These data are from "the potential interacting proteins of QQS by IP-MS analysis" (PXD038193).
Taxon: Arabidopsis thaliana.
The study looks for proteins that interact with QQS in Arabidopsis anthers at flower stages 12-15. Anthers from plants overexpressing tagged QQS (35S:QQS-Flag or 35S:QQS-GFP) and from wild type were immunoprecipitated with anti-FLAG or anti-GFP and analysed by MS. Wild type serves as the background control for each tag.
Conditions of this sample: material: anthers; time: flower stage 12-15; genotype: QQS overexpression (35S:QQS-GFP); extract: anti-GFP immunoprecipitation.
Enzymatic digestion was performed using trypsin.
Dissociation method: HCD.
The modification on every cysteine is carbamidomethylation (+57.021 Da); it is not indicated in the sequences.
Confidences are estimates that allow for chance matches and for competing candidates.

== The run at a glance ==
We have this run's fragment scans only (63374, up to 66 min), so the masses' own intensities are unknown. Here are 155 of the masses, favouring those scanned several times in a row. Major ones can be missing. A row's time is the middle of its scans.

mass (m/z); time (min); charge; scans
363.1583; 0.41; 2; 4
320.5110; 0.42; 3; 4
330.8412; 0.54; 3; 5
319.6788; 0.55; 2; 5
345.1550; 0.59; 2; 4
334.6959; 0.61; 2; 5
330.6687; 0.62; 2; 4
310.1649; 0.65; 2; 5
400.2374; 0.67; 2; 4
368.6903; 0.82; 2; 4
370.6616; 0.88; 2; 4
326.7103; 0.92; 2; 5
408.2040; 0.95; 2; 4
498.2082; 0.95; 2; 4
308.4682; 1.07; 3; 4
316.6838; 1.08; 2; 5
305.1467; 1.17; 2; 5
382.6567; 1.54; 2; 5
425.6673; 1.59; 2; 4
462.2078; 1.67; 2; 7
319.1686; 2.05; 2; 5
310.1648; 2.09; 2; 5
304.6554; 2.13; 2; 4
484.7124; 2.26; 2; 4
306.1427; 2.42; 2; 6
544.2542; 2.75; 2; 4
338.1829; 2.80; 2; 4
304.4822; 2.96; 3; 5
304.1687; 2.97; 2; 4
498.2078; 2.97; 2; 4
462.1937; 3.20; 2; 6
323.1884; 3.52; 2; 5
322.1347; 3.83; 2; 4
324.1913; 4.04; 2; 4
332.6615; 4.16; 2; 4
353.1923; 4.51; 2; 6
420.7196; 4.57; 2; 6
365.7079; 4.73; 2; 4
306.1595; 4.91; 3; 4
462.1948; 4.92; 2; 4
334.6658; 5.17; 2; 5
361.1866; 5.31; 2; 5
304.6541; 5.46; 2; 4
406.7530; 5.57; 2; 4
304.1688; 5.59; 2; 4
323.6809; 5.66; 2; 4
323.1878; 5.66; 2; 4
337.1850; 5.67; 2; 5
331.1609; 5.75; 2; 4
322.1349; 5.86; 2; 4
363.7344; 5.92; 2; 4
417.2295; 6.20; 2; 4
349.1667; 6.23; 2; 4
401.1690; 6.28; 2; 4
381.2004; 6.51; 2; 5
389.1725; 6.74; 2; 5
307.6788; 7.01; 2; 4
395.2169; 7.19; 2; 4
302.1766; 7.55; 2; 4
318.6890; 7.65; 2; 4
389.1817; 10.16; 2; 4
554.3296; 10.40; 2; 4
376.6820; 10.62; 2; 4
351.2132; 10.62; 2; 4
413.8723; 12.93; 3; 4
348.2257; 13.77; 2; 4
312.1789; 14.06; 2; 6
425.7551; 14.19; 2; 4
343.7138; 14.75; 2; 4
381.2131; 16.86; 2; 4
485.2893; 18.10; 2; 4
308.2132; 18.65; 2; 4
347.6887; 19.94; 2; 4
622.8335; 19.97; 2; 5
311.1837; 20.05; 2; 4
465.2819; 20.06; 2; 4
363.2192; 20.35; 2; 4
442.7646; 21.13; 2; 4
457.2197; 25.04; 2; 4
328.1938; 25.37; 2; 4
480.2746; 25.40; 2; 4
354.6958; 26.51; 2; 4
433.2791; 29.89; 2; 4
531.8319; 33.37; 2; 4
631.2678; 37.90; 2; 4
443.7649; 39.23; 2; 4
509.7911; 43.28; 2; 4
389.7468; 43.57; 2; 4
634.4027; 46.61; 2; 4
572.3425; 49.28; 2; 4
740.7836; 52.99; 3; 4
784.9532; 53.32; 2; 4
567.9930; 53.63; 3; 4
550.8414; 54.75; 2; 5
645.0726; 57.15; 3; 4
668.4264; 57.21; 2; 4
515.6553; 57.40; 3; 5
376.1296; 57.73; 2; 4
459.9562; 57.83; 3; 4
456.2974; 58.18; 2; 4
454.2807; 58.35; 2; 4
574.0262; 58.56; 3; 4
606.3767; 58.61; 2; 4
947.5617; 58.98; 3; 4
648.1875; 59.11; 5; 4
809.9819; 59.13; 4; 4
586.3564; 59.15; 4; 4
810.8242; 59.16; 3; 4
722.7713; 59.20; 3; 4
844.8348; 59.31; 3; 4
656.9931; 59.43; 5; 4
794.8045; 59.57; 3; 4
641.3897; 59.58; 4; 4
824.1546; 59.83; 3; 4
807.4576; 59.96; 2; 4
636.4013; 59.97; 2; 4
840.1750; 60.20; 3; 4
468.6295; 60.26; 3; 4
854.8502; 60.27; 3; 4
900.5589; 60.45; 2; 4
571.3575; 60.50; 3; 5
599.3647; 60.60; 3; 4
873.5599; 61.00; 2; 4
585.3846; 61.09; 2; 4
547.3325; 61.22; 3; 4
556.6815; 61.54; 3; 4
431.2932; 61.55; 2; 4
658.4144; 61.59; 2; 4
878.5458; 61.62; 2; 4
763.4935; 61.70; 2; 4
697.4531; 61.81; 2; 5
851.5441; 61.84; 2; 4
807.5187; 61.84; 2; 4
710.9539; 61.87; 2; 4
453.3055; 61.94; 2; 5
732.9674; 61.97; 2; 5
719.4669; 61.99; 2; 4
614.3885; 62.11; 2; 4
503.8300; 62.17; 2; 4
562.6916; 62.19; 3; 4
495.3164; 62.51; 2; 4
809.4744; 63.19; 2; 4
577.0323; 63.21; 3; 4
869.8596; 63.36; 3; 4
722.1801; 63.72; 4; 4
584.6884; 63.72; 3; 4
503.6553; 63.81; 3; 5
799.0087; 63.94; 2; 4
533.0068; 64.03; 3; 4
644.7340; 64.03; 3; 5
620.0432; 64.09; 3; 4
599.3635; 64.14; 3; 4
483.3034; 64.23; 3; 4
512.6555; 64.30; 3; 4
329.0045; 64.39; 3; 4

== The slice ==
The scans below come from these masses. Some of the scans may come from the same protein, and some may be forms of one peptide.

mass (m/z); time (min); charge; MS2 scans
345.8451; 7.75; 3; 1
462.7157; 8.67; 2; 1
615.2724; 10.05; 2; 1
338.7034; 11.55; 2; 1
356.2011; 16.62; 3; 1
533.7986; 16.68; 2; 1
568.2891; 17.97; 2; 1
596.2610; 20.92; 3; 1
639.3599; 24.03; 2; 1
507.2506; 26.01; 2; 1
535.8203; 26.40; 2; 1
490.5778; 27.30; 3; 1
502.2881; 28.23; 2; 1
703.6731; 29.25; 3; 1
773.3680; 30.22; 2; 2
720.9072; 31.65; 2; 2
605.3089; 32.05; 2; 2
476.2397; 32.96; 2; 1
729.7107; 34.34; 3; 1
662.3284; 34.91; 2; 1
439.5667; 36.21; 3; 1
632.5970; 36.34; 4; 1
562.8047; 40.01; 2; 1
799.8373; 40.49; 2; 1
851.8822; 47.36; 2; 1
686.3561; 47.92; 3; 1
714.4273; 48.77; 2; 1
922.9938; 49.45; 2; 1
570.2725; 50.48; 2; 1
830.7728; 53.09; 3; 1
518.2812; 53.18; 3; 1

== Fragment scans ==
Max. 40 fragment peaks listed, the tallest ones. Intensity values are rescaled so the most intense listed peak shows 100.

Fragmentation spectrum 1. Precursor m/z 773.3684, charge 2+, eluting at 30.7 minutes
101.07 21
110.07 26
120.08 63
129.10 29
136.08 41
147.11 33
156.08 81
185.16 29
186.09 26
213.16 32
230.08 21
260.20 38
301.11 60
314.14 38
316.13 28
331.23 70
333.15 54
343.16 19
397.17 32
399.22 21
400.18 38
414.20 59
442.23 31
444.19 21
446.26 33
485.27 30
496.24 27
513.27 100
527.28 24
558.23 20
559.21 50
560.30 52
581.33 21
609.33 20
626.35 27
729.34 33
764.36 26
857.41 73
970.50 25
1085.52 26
Top hit: QGFQDLGASSLQSAH
Confidence: 99%
Fragment ions: 101.07 (a1), 110.07 (imm. H), 120.08 (imm. F), 156.08 (y1), 186.09 (b2), 314.14 (y3), 316.13 (b3-NH3), 333.15 (b3), 414.20 (int(QDLG)), 444.19 (b4-NH3), 558.23 (b5-H2O), 559.21 (b5-NH3), 729.34 (y7), 764.36 (p-H2O++), 857.41 (y9), 970.50 (y10), 1085.52 (y11)

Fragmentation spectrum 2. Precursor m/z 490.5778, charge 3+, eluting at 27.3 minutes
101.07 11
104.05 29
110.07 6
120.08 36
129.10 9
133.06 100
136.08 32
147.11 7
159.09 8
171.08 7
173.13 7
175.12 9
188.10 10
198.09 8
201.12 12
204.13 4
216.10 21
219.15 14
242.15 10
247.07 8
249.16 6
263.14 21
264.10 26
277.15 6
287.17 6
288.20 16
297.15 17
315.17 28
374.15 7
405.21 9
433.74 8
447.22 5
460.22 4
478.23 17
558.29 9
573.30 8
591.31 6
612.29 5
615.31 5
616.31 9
Top hit: VFWNVHEPEQGK
Confidence: 75%
Fragment ions: 101.07 (imm. Q), 110.07 (imm. H), 120.08 (imm. F), 129.10 (y1-H2O), 147.11 (y1), 159.09 (imm. W), 204.13 (y2), 219.15 (a2), 315.17 (y3-NH3), 558.29 (y5), 612.29 (y10++)

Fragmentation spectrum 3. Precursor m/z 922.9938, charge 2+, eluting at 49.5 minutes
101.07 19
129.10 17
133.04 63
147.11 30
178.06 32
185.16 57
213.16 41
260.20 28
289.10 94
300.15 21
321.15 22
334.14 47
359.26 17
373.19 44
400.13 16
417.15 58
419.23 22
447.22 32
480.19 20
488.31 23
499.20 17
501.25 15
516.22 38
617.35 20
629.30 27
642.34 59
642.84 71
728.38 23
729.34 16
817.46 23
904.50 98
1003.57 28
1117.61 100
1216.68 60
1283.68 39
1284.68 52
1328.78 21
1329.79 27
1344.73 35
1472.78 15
Top hit: IVCQQVNVSSLEEVIK
Confidence: 99%
Fragment ions: 101.07 (imm. Q), 129.10 (y1-H2O), 133.04 (imm. C(cam)), 147.11 (y1), 185.16 (a2), 213.16 (b2), 260.20 (y2), 289.10 (int(CQ)), 359.26 (y3), 373.19 (b3), 417.15 (int(CQQ)), 488.31 (y4), 501.25 (b4), 516.22 (int(VCQQ)), 617.35 (y5), 629.30 (b5), 728.38 (b6), 817.46 (y7), 904.50 (y8), 1003.57 (y9), 1117.61 (y10), 1216.68 (y11), 1344.73 (y12), 1472.78 (y13)

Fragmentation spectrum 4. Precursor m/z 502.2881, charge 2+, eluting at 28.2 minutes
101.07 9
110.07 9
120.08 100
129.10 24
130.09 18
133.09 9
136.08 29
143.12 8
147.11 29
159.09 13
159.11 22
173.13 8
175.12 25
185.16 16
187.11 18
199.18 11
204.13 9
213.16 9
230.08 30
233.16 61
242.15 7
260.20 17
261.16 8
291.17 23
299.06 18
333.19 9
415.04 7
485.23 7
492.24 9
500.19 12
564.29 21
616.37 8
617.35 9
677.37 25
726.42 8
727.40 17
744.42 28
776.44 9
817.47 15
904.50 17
Compared with scan 3, the neutral mass is about 841.41 Da lighter. Shared peaks include that scan's y1, y2, y5, y7 and y8.
Top hit: VSSLEEVIK
Confidence: 95%
Fragment ions: 129.10 (y1-H2O), 130.09 (y1-NH3), 147.11 (y1), 159.11 (a2), 187.11 (b2), 260.20 (y2), 617.35 (y5), 817.47 (y7), 904.50 (y8)

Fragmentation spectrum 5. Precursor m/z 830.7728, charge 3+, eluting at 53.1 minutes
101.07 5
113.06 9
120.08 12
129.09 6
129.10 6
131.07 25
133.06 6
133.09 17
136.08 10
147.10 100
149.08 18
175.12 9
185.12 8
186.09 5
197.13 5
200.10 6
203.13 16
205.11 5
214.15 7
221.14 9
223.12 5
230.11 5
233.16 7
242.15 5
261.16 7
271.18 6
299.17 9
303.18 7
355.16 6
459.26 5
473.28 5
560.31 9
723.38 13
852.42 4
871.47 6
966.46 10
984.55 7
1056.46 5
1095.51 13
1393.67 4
Top hit: LFASQGGPIILGQIENEYSAVQR
Confidence: 99%
Fragment ions: 101.07 (imm. Q), 120.08 (imm. F), 136.08 (imm. Y), 175.12 (y1), 233.16 (a2), 261.16 (b2), 299.17 (int(LGQ)), 303.18 (y2), 473.28 (y4), 560.31 (y5), 723.38 (y6), 852.42 (y7), 871.47 (b9), 966.46 (y8), 984.55 (b10), 1095.51 (y9), 1393.67 (y12)

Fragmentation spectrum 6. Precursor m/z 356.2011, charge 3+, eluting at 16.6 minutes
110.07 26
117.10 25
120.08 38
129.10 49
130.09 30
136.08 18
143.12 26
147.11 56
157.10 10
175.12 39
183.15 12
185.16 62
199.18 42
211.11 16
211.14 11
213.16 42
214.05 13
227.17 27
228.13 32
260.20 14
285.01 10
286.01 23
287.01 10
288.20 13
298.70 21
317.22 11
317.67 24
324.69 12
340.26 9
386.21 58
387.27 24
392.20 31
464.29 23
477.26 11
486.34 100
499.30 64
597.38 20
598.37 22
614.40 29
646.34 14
Top hit: LGIHAEEGLK
Confidence: 99%
Fragment ions: 110.07 (imm. H), 129.10 (y1-H2O), 130.09 (y1-NH3), 143.12 (a2), 147.11 (y1), 260.20 (y2), 317.22 (y3), 392.20 (y7++), 477.26 (y9++), 646.34 (y6)

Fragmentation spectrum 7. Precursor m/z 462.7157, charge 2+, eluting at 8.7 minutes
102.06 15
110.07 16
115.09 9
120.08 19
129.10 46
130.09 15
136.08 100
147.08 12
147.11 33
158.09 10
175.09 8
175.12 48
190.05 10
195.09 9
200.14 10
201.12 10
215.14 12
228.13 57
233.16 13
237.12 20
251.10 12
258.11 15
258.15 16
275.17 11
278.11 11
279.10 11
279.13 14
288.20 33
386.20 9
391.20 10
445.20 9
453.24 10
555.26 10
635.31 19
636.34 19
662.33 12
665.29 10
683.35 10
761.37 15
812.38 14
Top hit: YDEIEQK
Confidence: 90%
Fragment ions: 102.06 (imm. E), 129.10 (y1-H2O), 130.09 (y1-NH3), 136.08 (imm. Y), 147.11 (y1), 251.10 (a2), 258.15 (y2-NH3), 275.17 (y2), 279.10 (b2), 386.20 (y3-H2O), 761.37 (y6)

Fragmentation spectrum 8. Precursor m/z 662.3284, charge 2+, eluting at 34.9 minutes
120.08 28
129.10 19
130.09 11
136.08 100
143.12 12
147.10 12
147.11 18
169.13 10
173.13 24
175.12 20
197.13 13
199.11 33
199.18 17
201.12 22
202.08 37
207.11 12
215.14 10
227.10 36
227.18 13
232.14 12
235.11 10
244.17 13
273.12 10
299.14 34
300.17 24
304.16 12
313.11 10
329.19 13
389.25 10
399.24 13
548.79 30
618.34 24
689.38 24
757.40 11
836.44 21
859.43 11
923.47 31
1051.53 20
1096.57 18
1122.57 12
Top hit: SNAGASFAGMVVGR
Confidence: 99%
Fragment ions: 120.08 (imm. F), 175.12 (y1), 202.08 (b2), 232.14 (y2), 273.12 (b3), 313.11 (b4-NH3), 618.34 (y6), 689.38 (y7), 836.44 (y8), 923.47 (y9), 1051.53 (y11), 1122.57 (y12)

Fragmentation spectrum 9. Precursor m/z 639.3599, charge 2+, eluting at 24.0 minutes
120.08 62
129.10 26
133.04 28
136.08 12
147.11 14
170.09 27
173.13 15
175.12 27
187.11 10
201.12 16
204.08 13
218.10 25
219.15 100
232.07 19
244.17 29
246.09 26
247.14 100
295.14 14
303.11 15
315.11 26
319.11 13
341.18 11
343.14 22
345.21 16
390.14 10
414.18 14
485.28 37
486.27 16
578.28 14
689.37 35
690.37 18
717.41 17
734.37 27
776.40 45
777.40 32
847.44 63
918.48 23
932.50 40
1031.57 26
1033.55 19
Top hit: VFVSQTGTLTPK
Confidence: 99%
Fragment ions: 120.08 (imm. F), 129.10 (y1-H2O), 147.11 (y1), 219.15 (a2), 244.17 (y2), 247.14 (b2), 345.21 (y3), 717.41 (y7), 932.50 (y9), 1031.57 (y10)

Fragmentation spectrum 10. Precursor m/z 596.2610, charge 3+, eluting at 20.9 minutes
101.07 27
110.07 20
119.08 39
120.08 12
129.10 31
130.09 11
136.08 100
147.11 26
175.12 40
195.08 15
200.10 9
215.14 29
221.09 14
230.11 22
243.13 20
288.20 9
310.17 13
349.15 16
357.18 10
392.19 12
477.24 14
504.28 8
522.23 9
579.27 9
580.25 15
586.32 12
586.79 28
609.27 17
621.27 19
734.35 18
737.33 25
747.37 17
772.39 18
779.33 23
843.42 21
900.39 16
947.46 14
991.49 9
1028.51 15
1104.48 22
Top hit: TQGCVHGFYGASSMER
Confidence: 99%
Fragment ions: 101.07 (imm. Q), 110.07 (imm. H), 120.08 (imm. F), 136.08 (imm. Y), 175.12 (y1), 221.09 (int(YG)), 230.11 (b2), 522.23 (y4), 609.27 (y5), 621.27 (y11++), 737.33 (y7), 779.33 (y14++), 900.39 (y8), 1104.48 (y10)

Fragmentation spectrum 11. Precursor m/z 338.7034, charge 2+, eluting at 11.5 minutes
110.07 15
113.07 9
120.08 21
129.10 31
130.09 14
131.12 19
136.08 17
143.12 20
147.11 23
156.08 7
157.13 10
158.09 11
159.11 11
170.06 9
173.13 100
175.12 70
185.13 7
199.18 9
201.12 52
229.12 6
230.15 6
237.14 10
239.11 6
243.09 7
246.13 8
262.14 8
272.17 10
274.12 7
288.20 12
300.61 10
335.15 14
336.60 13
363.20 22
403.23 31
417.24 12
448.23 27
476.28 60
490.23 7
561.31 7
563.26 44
Top hit: unidentified

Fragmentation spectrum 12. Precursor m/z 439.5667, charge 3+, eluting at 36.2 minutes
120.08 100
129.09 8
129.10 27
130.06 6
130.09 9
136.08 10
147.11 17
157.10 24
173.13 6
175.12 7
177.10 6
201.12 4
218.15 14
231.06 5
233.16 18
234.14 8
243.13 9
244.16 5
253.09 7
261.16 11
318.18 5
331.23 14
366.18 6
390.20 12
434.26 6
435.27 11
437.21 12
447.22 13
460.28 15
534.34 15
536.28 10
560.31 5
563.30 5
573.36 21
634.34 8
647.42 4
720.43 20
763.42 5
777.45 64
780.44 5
Top hit: DHLAVFAESLSK
Confidence: 99%
Fragment ions: 120.08 (imm. F), 129.10 (y1-H2O), 130.09 (y1-NH3), 147.11 (y1), 234.14 (y2), 253.09 (b2), 318.18 (int(AVF)), 366.18 (b3), 434.26 (y4), 437.21 (b4), 447.22 (int(VFAE)), 536.28 (b5), 563.30 (y5), 634.34 (y6)

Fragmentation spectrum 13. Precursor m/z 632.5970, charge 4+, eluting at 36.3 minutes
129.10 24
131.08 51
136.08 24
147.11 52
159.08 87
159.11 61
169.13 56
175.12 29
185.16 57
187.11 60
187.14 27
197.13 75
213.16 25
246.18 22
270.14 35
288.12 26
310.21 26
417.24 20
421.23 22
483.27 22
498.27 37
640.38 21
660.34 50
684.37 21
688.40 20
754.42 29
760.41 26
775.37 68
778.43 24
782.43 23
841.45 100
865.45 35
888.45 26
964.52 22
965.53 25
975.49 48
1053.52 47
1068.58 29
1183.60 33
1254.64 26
Top hit: VSTLAAQHGVPVIADGGISNSGHIVK
Confidence: 90%
Fragment ions: 129.10 (y1-H2O), 147.11 (y1), 159.11 (a2), 187.11 (b2), 246.18 (y2), 270.14 (b3-H2O), 310.21 (int(PVI)), 421.23 (y8++), 640.38 (y6), 684.37 (y14++), 754.42 (y7), 782.43 (y16++), 841.45 (y8), 865.45 (b9), 964.52 (b10), 965.53 (b10 M+1), 1068.58 (y11), 1183.60 (y12), 1254.64 (y13)
Probable co-eluting peptide: SAESLDGWEIR (2+, m/z 631.80): 159.08 (b2), 175.12 (y1), 288.12 (b3), 417.24 (y3), 660.34 (y5), 775.37 (y6), 888.45 (y7), 975.49 (y8)

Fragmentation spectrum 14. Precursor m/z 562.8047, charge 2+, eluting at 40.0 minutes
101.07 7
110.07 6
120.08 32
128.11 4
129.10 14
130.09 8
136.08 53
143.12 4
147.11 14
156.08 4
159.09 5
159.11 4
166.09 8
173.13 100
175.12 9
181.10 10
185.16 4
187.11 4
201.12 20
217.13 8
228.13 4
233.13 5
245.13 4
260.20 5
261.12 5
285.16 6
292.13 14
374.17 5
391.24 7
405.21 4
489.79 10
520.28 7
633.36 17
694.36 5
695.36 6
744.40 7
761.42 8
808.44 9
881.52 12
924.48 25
Top hit: SIYQLEMIK
Confidence: 99%
Fragment ions: 101.07 (imm. Q), 129.10 (y1-H2O), 130.09 (y1-NH3), 136.08 (imm. Y), 147.11 (y1), 173.13 (a2), 201.12 (b2), 260.20 (y2), 292.13 (int(YQ)), 374.17 (int(LEM)), 391.24 (y3), 405.21 (int(IYQ)), 520.28 (y4), 633.36 (y5), 744.40 (y6-NH3), 761.42 (y6), 924.48 (y7)

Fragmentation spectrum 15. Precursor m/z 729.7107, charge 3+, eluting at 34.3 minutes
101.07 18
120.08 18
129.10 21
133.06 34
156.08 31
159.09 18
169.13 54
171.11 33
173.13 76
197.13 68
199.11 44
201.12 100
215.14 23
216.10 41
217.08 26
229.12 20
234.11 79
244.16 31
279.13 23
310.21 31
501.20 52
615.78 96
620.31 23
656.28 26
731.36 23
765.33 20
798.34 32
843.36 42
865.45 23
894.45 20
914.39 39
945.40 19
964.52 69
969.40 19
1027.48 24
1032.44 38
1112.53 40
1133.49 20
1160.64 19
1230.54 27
Against scan 13, this peptide measures about 340.25 Da lighter. The peaks in common include that scan's b9 and b10. Moved by the same mass: scan 13's y8 to 501.20 (y5 here), y12 to 843.36 (y9 here), y13 to 914.39 (y10 here).
Top hit: VSTLAAQHGVPVIADGGISNSGH
Confidence: 90%
Fragment ions: 101.07 (imm. Q), 156.08 (y1), 310.21 (int(PVI)), 501.20 (y5), 843.36 (y9), 865.45 (b9), 914.39 (y10), 964.52 (b10), 1027.48 (y11), 1160.64 (b12)

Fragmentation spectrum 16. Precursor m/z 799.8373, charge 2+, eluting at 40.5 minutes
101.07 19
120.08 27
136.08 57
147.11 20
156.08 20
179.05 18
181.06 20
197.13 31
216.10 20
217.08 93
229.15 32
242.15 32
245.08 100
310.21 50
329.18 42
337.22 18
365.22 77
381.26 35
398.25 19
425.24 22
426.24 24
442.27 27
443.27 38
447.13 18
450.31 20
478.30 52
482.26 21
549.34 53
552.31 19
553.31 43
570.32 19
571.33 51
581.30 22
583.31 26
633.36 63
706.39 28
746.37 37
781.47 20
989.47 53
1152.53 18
Top hit: DESDYGWYTTSFK
Confidence: 99%
Fragment ions: 120.08 (imm. F), 136.08 (imm. Y), 147.11 (y1), 217.08 (a2), 245.08 (b2), 447.13 (b4), 482.26 (y4), 583.31 (y5), 746.37 (y6), 989.47 (y8), 1152.53 (y9)

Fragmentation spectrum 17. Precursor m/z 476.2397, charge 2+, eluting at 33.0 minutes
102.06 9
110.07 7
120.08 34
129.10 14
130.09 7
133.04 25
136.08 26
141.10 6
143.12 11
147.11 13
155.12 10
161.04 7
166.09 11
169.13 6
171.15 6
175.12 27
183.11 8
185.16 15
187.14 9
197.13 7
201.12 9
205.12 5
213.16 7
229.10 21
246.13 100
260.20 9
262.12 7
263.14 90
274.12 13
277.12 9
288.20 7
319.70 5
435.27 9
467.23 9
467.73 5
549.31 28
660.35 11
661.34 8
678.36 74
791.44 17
Top hit: CLENFLR
Confidence: 98%
Fragment ions: 102.06 (imm. E), 120.08 (imm. F), 133.04 (a1), 175.12 (y1), 246.13 (a2), 262.12 (int(NF)), 274.12 (b2), 288.20 (y2), 435.27 (y3), 467.23 (p-H2O++), 467.73 (p-NH3++), 549.31 (y4), 660.35 (y5-H2O), 678.36 (y5), 791.44 (y6)

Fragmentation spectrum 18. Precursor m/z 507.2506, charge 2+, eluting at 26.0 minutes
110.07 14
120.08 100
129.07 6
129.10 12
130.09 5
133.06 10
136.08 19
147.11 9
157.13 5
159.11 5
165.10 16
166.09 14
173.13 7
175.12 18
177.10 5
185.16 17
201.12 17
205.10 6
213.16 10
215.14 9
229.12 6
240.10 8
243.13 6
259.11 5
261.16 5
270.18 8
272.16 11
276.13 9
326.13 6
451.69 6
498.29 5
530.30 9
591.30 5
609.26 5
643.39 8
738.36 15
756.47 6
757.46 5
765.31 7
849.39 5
Top hit: FQFSEVEK
Confidence: 50%
Fragment ions: 120.08 (imm. F), 129.10 (y1-H2O), 130.09 (y1-NH3), 147.11 (y1), 259.11 (b2-NH3), 276.13 (b2), 591.30 (y5), 738.36 (y6), 849.39 (b7-H2O)

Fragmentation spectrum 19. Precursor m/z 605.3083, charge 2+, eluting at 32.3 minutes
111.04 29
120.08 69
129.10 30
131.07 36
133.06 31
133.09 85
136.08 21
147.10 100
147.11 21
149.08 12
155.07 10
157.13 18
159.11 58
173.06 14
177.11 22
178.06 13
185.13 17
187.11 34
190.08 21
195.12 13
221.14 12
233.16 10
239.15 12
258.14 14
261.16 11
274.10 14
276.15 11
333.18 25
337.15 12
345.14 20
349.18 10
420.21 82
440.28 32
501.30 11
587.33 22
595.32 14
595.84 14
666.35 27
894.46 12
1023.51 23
Top hit: SVEDIAYSVAR
Confidence: 90%
Fragment ions: 136.08 (imm. Y), 159.11 (a2), 187.11 (b2), 595.32 (y5), 666.35 (y6), 894.46 (y8), 1023.51 (y9)

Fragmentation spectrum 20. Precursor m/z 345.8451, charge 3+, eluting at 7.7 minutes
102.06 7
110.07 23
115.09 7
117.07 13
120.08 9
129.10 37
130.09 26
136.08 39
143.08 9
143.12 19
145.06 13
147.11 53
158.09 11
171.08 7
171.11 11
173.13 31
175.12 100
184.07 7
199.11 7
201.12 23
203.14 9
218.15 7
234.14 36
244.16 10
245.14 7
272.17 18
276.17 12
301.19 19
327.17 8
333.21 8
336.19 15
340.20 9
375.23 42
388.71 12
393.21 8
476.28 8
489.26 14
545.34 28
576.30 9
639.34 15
Top hit: TSAHYVTTR
Confidence: 98%
Fragment ions: 110.07 (imm. H), 136.08 (imm. Y), 158.09 (y1-NH3), 171.08 (b2-H2O), 175.12 (y1), 276.17 (y2), 388.71 (y6++), 476.28 (y4), 639.34 (y5)

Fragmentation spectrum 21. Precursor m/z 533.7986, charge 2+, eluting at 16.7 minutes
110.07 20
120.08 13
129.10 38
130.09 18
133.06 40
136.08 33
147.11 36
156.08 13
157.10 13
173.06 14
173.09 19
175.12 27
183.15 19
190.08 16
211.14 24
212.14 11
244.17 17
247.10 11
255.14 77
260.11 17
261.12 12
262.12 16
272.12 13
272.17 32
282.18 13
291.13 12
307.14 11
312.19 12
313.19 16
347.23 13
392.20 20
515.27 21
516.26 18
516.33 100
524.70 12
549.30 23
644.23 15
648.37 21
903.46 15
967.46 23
Top hit: LGIHAEEGLK
Confidence: 60%
Fragment ions: 110.07 (imm. H), 129.10 (y1-H2O), 130.09 (y1-NH3), 147.11 (y1), 392.20 (y7++)

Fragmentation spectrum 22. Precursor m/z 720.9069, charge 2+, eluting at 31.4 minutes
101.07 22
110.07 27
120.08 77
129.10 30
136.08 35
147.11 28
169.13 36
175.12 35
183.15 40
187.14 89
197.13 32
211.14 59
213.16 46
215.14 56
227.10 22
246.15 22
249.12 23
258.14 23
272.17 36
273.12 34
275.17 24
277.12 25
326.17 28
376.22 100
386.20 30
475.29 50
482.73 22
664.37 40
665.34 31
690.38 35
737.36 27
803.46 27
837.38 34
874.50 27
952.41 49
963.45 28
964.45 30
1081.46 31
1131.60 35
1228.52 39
Top hit: LPVEQAITNTVQK
Confidence: 99%
Fragment ions: 101.07 (imm. Q), 129.10 (y1-H2O), 147.11 (y1), 183.15 (a2), 211.14 (b2), 258.14 (y2-NH3), 275.17 (y2), 326.17 (int(PVE)), 475.29 (y4), 664.37 (y12++), 690.38 (y6), 803.46 (y7), 874.50 (y8), 1131.60 (y10)

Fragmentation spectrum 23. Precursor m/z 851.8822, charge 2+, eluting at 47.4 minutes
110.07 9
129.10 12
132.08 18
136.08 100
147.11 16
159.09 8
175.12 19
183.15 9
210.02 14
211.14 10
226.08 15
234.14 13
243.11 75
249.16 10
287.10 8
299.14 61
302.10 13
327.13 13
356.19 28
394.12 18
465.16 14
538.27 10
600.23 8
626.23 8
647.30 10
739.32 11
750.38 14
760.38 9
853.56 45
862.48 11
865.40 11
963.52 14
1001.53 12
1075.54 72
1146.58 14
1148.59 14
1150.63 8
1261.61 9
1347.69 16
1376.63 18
Top hit: YYDDAPLDEFGLER
Confidence: 50%
Runners-up: YYDDAPIDEFGLER - 50%
These differ only by I and L, which have the same mass.
Fragment ions, taking the likeliest candidate: 136.08 (imm. Y), 175.12 (y1), 183.15 (int(PL-CO)), 211.14 (int(PL)), 299.14 (a2), 302.10 (int(DDA)), 327.13 (b2), 394.12 (int(YDD)), 465.16 (int(YDDA)), 538.27 (y9++), 750.38 (y6), 865.40 (y7), 1075.54 (y9), 1146.58 (y10), 1261.61 (y11), 1376.63 (y12)

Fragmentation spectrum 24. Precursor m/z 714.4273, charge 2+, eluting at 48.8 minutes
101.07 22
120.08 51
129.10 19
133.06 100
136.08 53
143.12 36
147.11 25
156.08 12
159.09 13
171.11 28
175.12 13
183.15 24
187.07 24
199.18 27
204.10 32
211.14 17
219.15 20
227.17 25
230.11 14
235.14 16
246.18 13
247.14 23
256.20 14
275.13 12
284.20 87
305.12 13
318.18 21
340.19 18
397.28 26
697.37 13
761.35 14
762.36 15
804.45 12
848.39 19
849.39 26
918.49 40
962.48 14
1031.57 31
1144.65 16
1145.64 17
Top hit: GIILLNSSQILEK
Confidence: 99%
Fragment ions: 101.07 (imm. Q), 129.10 (y1-H2O), 143.12 (a2), 147.11 (y1), 171.11 (b2), 256.20 (a3), 284.20 (b3), 397.28 (b4), 804.45 (y7), 918.49 (y8), 1031.57 (y9), 1144.65 (y10)

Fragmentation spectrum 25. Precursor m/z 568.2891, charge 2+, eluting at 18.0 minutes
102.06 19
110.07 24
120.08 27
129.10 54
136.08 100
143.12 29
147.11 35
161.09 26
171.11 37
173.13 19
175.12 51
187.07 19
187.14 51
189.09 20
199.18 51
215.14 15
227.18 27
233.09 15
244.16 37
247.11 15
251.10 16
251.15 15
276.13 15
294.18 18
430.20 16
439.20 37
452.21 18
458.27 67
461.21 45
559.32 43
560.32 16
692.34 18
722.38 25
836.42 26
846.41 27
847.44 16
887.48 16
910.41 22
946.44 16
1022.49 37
Top hit: IGENYTPSVR
Confidence: 99%
Fragment ions: 102.06 (imm. E), 136.08 (imm. Y), 143.12 (a2), 171.11 (b2), 175.12 (y1), 458.27 (y4), 559.32 (y5), 722.38 (y6), 836.42 (y7), 1022.49 (y9)

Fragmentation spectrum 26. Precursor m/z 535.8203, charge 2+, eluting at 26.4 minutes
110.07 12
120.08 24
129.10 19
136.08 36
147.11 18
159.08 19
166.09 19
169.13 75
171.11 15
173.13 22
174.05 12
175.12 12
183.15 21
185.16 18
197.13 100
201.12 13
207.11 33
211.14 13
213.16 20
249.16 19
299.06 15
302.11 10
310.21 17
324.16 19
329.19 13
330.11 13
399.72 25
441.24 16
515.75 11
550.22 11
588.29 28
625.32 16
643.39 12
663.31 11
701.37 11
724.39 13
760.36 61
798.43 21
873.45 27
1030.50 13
Top hit: SLQVVQQLR
Confidence: 45%
Fragment ions: 173.13 (a2), 175.12 (y1), 201.12 (b2), 643.39 (y5)

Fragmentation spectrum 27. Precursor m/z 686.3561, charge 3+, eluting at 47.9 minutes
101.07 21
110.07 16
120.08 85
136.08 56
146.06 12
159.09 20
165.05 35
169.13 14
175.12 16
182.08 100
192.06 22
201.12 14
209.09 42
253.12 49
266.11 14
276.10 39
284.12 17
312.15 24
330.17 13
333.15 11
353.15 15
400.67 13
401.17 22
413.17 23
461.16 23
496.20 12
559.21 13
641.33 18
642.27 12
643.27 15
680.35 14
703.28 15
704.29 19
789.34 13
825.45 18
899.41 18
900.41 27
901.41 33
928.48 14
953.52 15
Top hit: QGFQDLGASSLQSAHELLR
Confidence: 60%
Fragment ions: 101.07 (a1), 110.07 (imm. H), 120.08 (imm. F), 175.12 (y1), 333.15 (b3), 559.21 (b5-NH3), 680.35 (p-H2O+++), 825.45 (y7), 953.52 (y8)

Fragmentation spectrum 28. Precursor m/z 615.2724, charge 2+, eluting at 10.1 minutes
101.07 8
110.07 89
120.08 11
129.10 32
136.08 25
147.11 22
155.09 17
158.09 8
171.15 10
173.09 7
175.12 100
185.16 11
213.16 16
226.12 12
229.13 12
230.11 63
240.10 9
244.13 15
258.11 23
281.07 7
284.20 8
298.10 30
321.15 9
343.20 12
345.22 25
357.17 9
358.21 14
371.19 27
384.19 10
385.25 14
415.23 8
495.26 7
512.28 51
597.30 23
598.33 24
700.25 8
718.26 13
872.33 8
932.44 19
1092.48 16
Top hit: HCGDTFPGPNK
Confidence: 99%
Fragment ions: 110.07 (imm. H), 120.08 (imm. F), 129.10 (y1-H2O), 147.11 (y1), 244.13 (y2-NH3), 298.10 (b2), 358.21 (y3), 415.23 (y4), 495.26 (y5-NH3), 512.28 (y5), 700.25 (b6-H2O), 718.26 (b6), 872.33 (b8), 932.44 (y9), 1092.48 (y10)

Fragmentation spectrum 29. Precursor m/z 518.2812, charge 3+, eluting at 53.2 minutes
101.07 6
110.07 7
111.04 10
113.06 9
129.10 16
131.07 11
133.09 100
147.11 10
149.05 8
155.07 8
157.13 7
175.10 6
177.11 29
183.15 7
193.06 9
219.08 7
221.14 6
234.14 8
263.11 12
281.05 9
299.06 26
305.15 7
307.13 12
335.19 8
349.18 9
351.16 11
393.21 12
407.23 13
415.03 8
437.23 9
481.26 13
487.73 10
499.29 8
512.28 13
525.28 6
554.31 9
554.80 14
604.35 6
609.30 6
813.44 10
Top hit: QDALQALHDLITSK
Confidence: 90%
Fragment ions: 101.07 (a1), 110.07 (imm. H), 129.10 (y1-H2O), 147.11 (y1), 234.14 (y2), 335.19 (y3), 407.23 (y7++), 487.73 (b9-H2O++), 499.29 (y9++), 512.28 (p-H2O+++), 554.31 (y10-H2O++), 554.80 (y10-NH3++), 609.30 (b6-H2O), 813.44 (y7)

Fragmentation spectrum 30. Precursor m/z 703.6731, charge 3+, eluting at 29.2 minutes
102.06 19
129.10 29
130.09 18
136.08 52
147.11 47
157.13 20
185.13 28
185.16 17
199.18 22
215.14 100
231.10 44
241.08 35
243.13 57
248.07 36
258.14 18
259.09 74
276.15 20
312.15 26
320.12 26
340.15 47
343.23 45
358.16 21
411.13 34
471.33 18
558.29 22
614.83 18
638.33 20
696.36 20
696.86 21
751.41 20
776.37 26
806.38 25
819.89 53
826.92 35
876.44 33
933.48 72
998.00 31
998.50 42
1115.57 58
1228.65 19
Top hit: EEVLSCYIGSNQEEKPVK
Confidence: 90%
Fragment ions: 102.06 (a1), 129.10 (y1-H2O), 130.09 (y1-NH3), 136.08 (imm. Y), 147.11 (y1), 231.10 (a2), 241.08 (b2-H2O), 248.07 (int(SC)), 258.14 (int(EK)), 259.09 (b2), 340.15 (b3-H2O), 343.23 (y3), 358.16 (b3), 411.13 (int(SCY)), 471.33 (y4), 558.29 (y10++), 614.83 (y11++), 696.36 (y12++), 696.86 (y12++ M+1), 776.37 (y13++), 819.89 (y14++), 876.44 (y15++), 1115.57 (y10), 1228.65 (y11)

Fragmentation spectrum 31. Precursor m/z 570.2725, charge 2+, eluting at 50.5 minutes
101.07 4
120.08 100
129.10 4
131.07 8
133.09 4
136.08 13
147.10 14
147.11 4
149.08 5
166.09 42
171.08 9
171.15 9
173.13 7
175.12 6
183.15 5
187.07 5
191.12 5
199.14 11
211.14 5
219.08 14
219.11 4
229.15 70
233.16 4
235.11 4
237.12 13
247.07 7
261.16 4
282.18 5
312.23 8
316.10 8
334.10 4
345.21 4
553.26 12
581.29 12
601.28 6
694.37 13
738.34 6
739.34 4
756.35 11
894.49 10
Top hit: QIDNVADFAF
Confidence: 75%
Fragment ions: 101.07 (a1), 120.08 (imm. F), 166.09 (y1), 219.11 (y2-H2O), 237.12 (y2), 553.26 (b5-NH3), 738.34 (b7-H2O), 739.34 (b7-NH3), 756.35 (b7)

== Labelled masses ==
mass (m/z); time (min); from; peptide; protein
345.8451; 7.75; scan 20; TSAHYVTTR; BGAL13 (or a close relative)
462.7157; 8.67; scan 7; YDEIEQK; T10F20.8 protein (Q9LMS7)
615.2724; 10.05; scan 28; HCGDTFPGPNK; BGAL13
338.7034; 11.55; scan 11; unassigned; -
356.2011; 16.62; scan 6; LGIHAEEGLK; BGAL13
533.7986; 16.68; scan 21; LGIHAEEGLK (uncertain); BGAL13, if the peptide is right
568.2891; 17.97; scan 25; IGENYTPSVR; BGAL13
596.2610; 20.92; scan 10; TQGCVHGFYGASSMER; AT5G66420 protein (Q9FJZ7)
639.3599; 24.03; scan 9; VFVSQTGTLTPK; At1g16350
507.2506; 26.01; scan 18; FQFSEVEK (uncertain); TIF3A1, if the peptide is right
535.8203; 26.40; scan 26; SLQVVQQLR (only a guess); Uncharacterized protein (A0A654F4R2), if the peptide is right
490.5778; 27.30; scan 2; VFWNVHEPEQGK (uncertain); BGAL13 (or a close relative), if the peptide is right
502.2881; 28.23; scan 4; VSSLEEVIK; TIF3A1
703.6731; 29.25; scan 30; EEVLSCYIGSNQEEKPVK; AT5G66420 protein (Q9FJZ7)
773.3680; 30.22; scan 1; QGFQDLGASSLQSAH; At1g16350 (or a close relative)
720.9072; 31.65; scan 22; LPVEQAITNTVQK; AT5G66420 protein (Q9FJZ7)
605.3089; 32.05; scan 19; SVEDIAYSVAR; BGAL13 (or a close relative)
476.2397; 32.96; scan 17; CLENFLR; AT5G66420 protein (Q9FJZ7)
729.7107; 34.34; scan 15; VSTLAAQHGVPVIADGGISNSGH; At1g16350
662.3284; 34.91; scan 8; SNAGASFAGMVVGR; AT5G66420 protein (Q9FJZ7)
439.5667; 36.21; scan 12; DHLAVFAESLSK; TIF3A1
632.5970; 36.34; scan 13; VSTLAAQHGVPVIADGGISNSGHIVK; At1g16350
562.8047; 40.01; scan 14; SIYQLEMIK; At1g16350 (or a close relative)
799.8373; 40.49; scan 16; DESDYGWYTTSFK; BGAL13
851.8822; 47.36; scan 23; YYDDAPLDEFGLER (I or L uncertain); BGAL13
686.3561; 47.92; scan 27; QGFQDLGASSLQSAHELLR (uncertain); At1g16350, if the peptide is right
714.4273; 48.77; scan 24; GIILLNSSQILEK; Uncharacterized protein (A0A654F4R2)
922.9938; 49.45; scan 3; IVCQQVNVSSLEEVIK; TIF3A1
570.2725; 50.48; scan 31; QIDNVADFAF (uncertain); AT5G66420 protein (Q9FJZ7), if the peptide is right
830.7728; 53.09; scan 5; LFASQGGPIILGQIENEYSAVQR; BGAL13 (or a close relative)
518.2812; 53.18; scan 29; QDALQALHDLITSK; TIF3A1

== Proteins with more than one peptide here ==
- Scans 1, 9, 13, 14 and 15: 5 peptides of Inosine-5'-monophosphate dehydrogenase 2 (At1g16350, Q9SA34). These scans cover residues 129-140, 270-278, 340-365 and 454-468 of its 502 residues. 2 of the peptides could also come from a close relative. Scan 27 may belong here too.
- Scans 3, 4, 12 and 29: 4 peptides of Eukaryotic translation initiation factor 3 subunit A (TIF3A1, Q9LD55). These scans cover residues 24-37, 75-90 and 520-531 of its 987 residues. Scan 18 may belong here too.
- Scans 5, 6, 16, 19, 20, 23, 25 and 28: 8 peptides of Beta-galactosidase 13 (BGAL13, Q9SCU9). These scans cover residues 184-206, 252-262, 288-298, 321-343, 484-496, 612-621 and 731-740 of its 848 residues. 3 of the peptides could also come from a close relative. Scans 2 and 21 may belong here too.
- Scans 8, 10, 17, 22 and 30: 5 peptides of AT5G66420 protein (At5g66420, Q9FJZ7). These scans cover residues 71-88, 103-109, 186-199 and 719-747 of its 754 residues. Scan 31 may belong here too.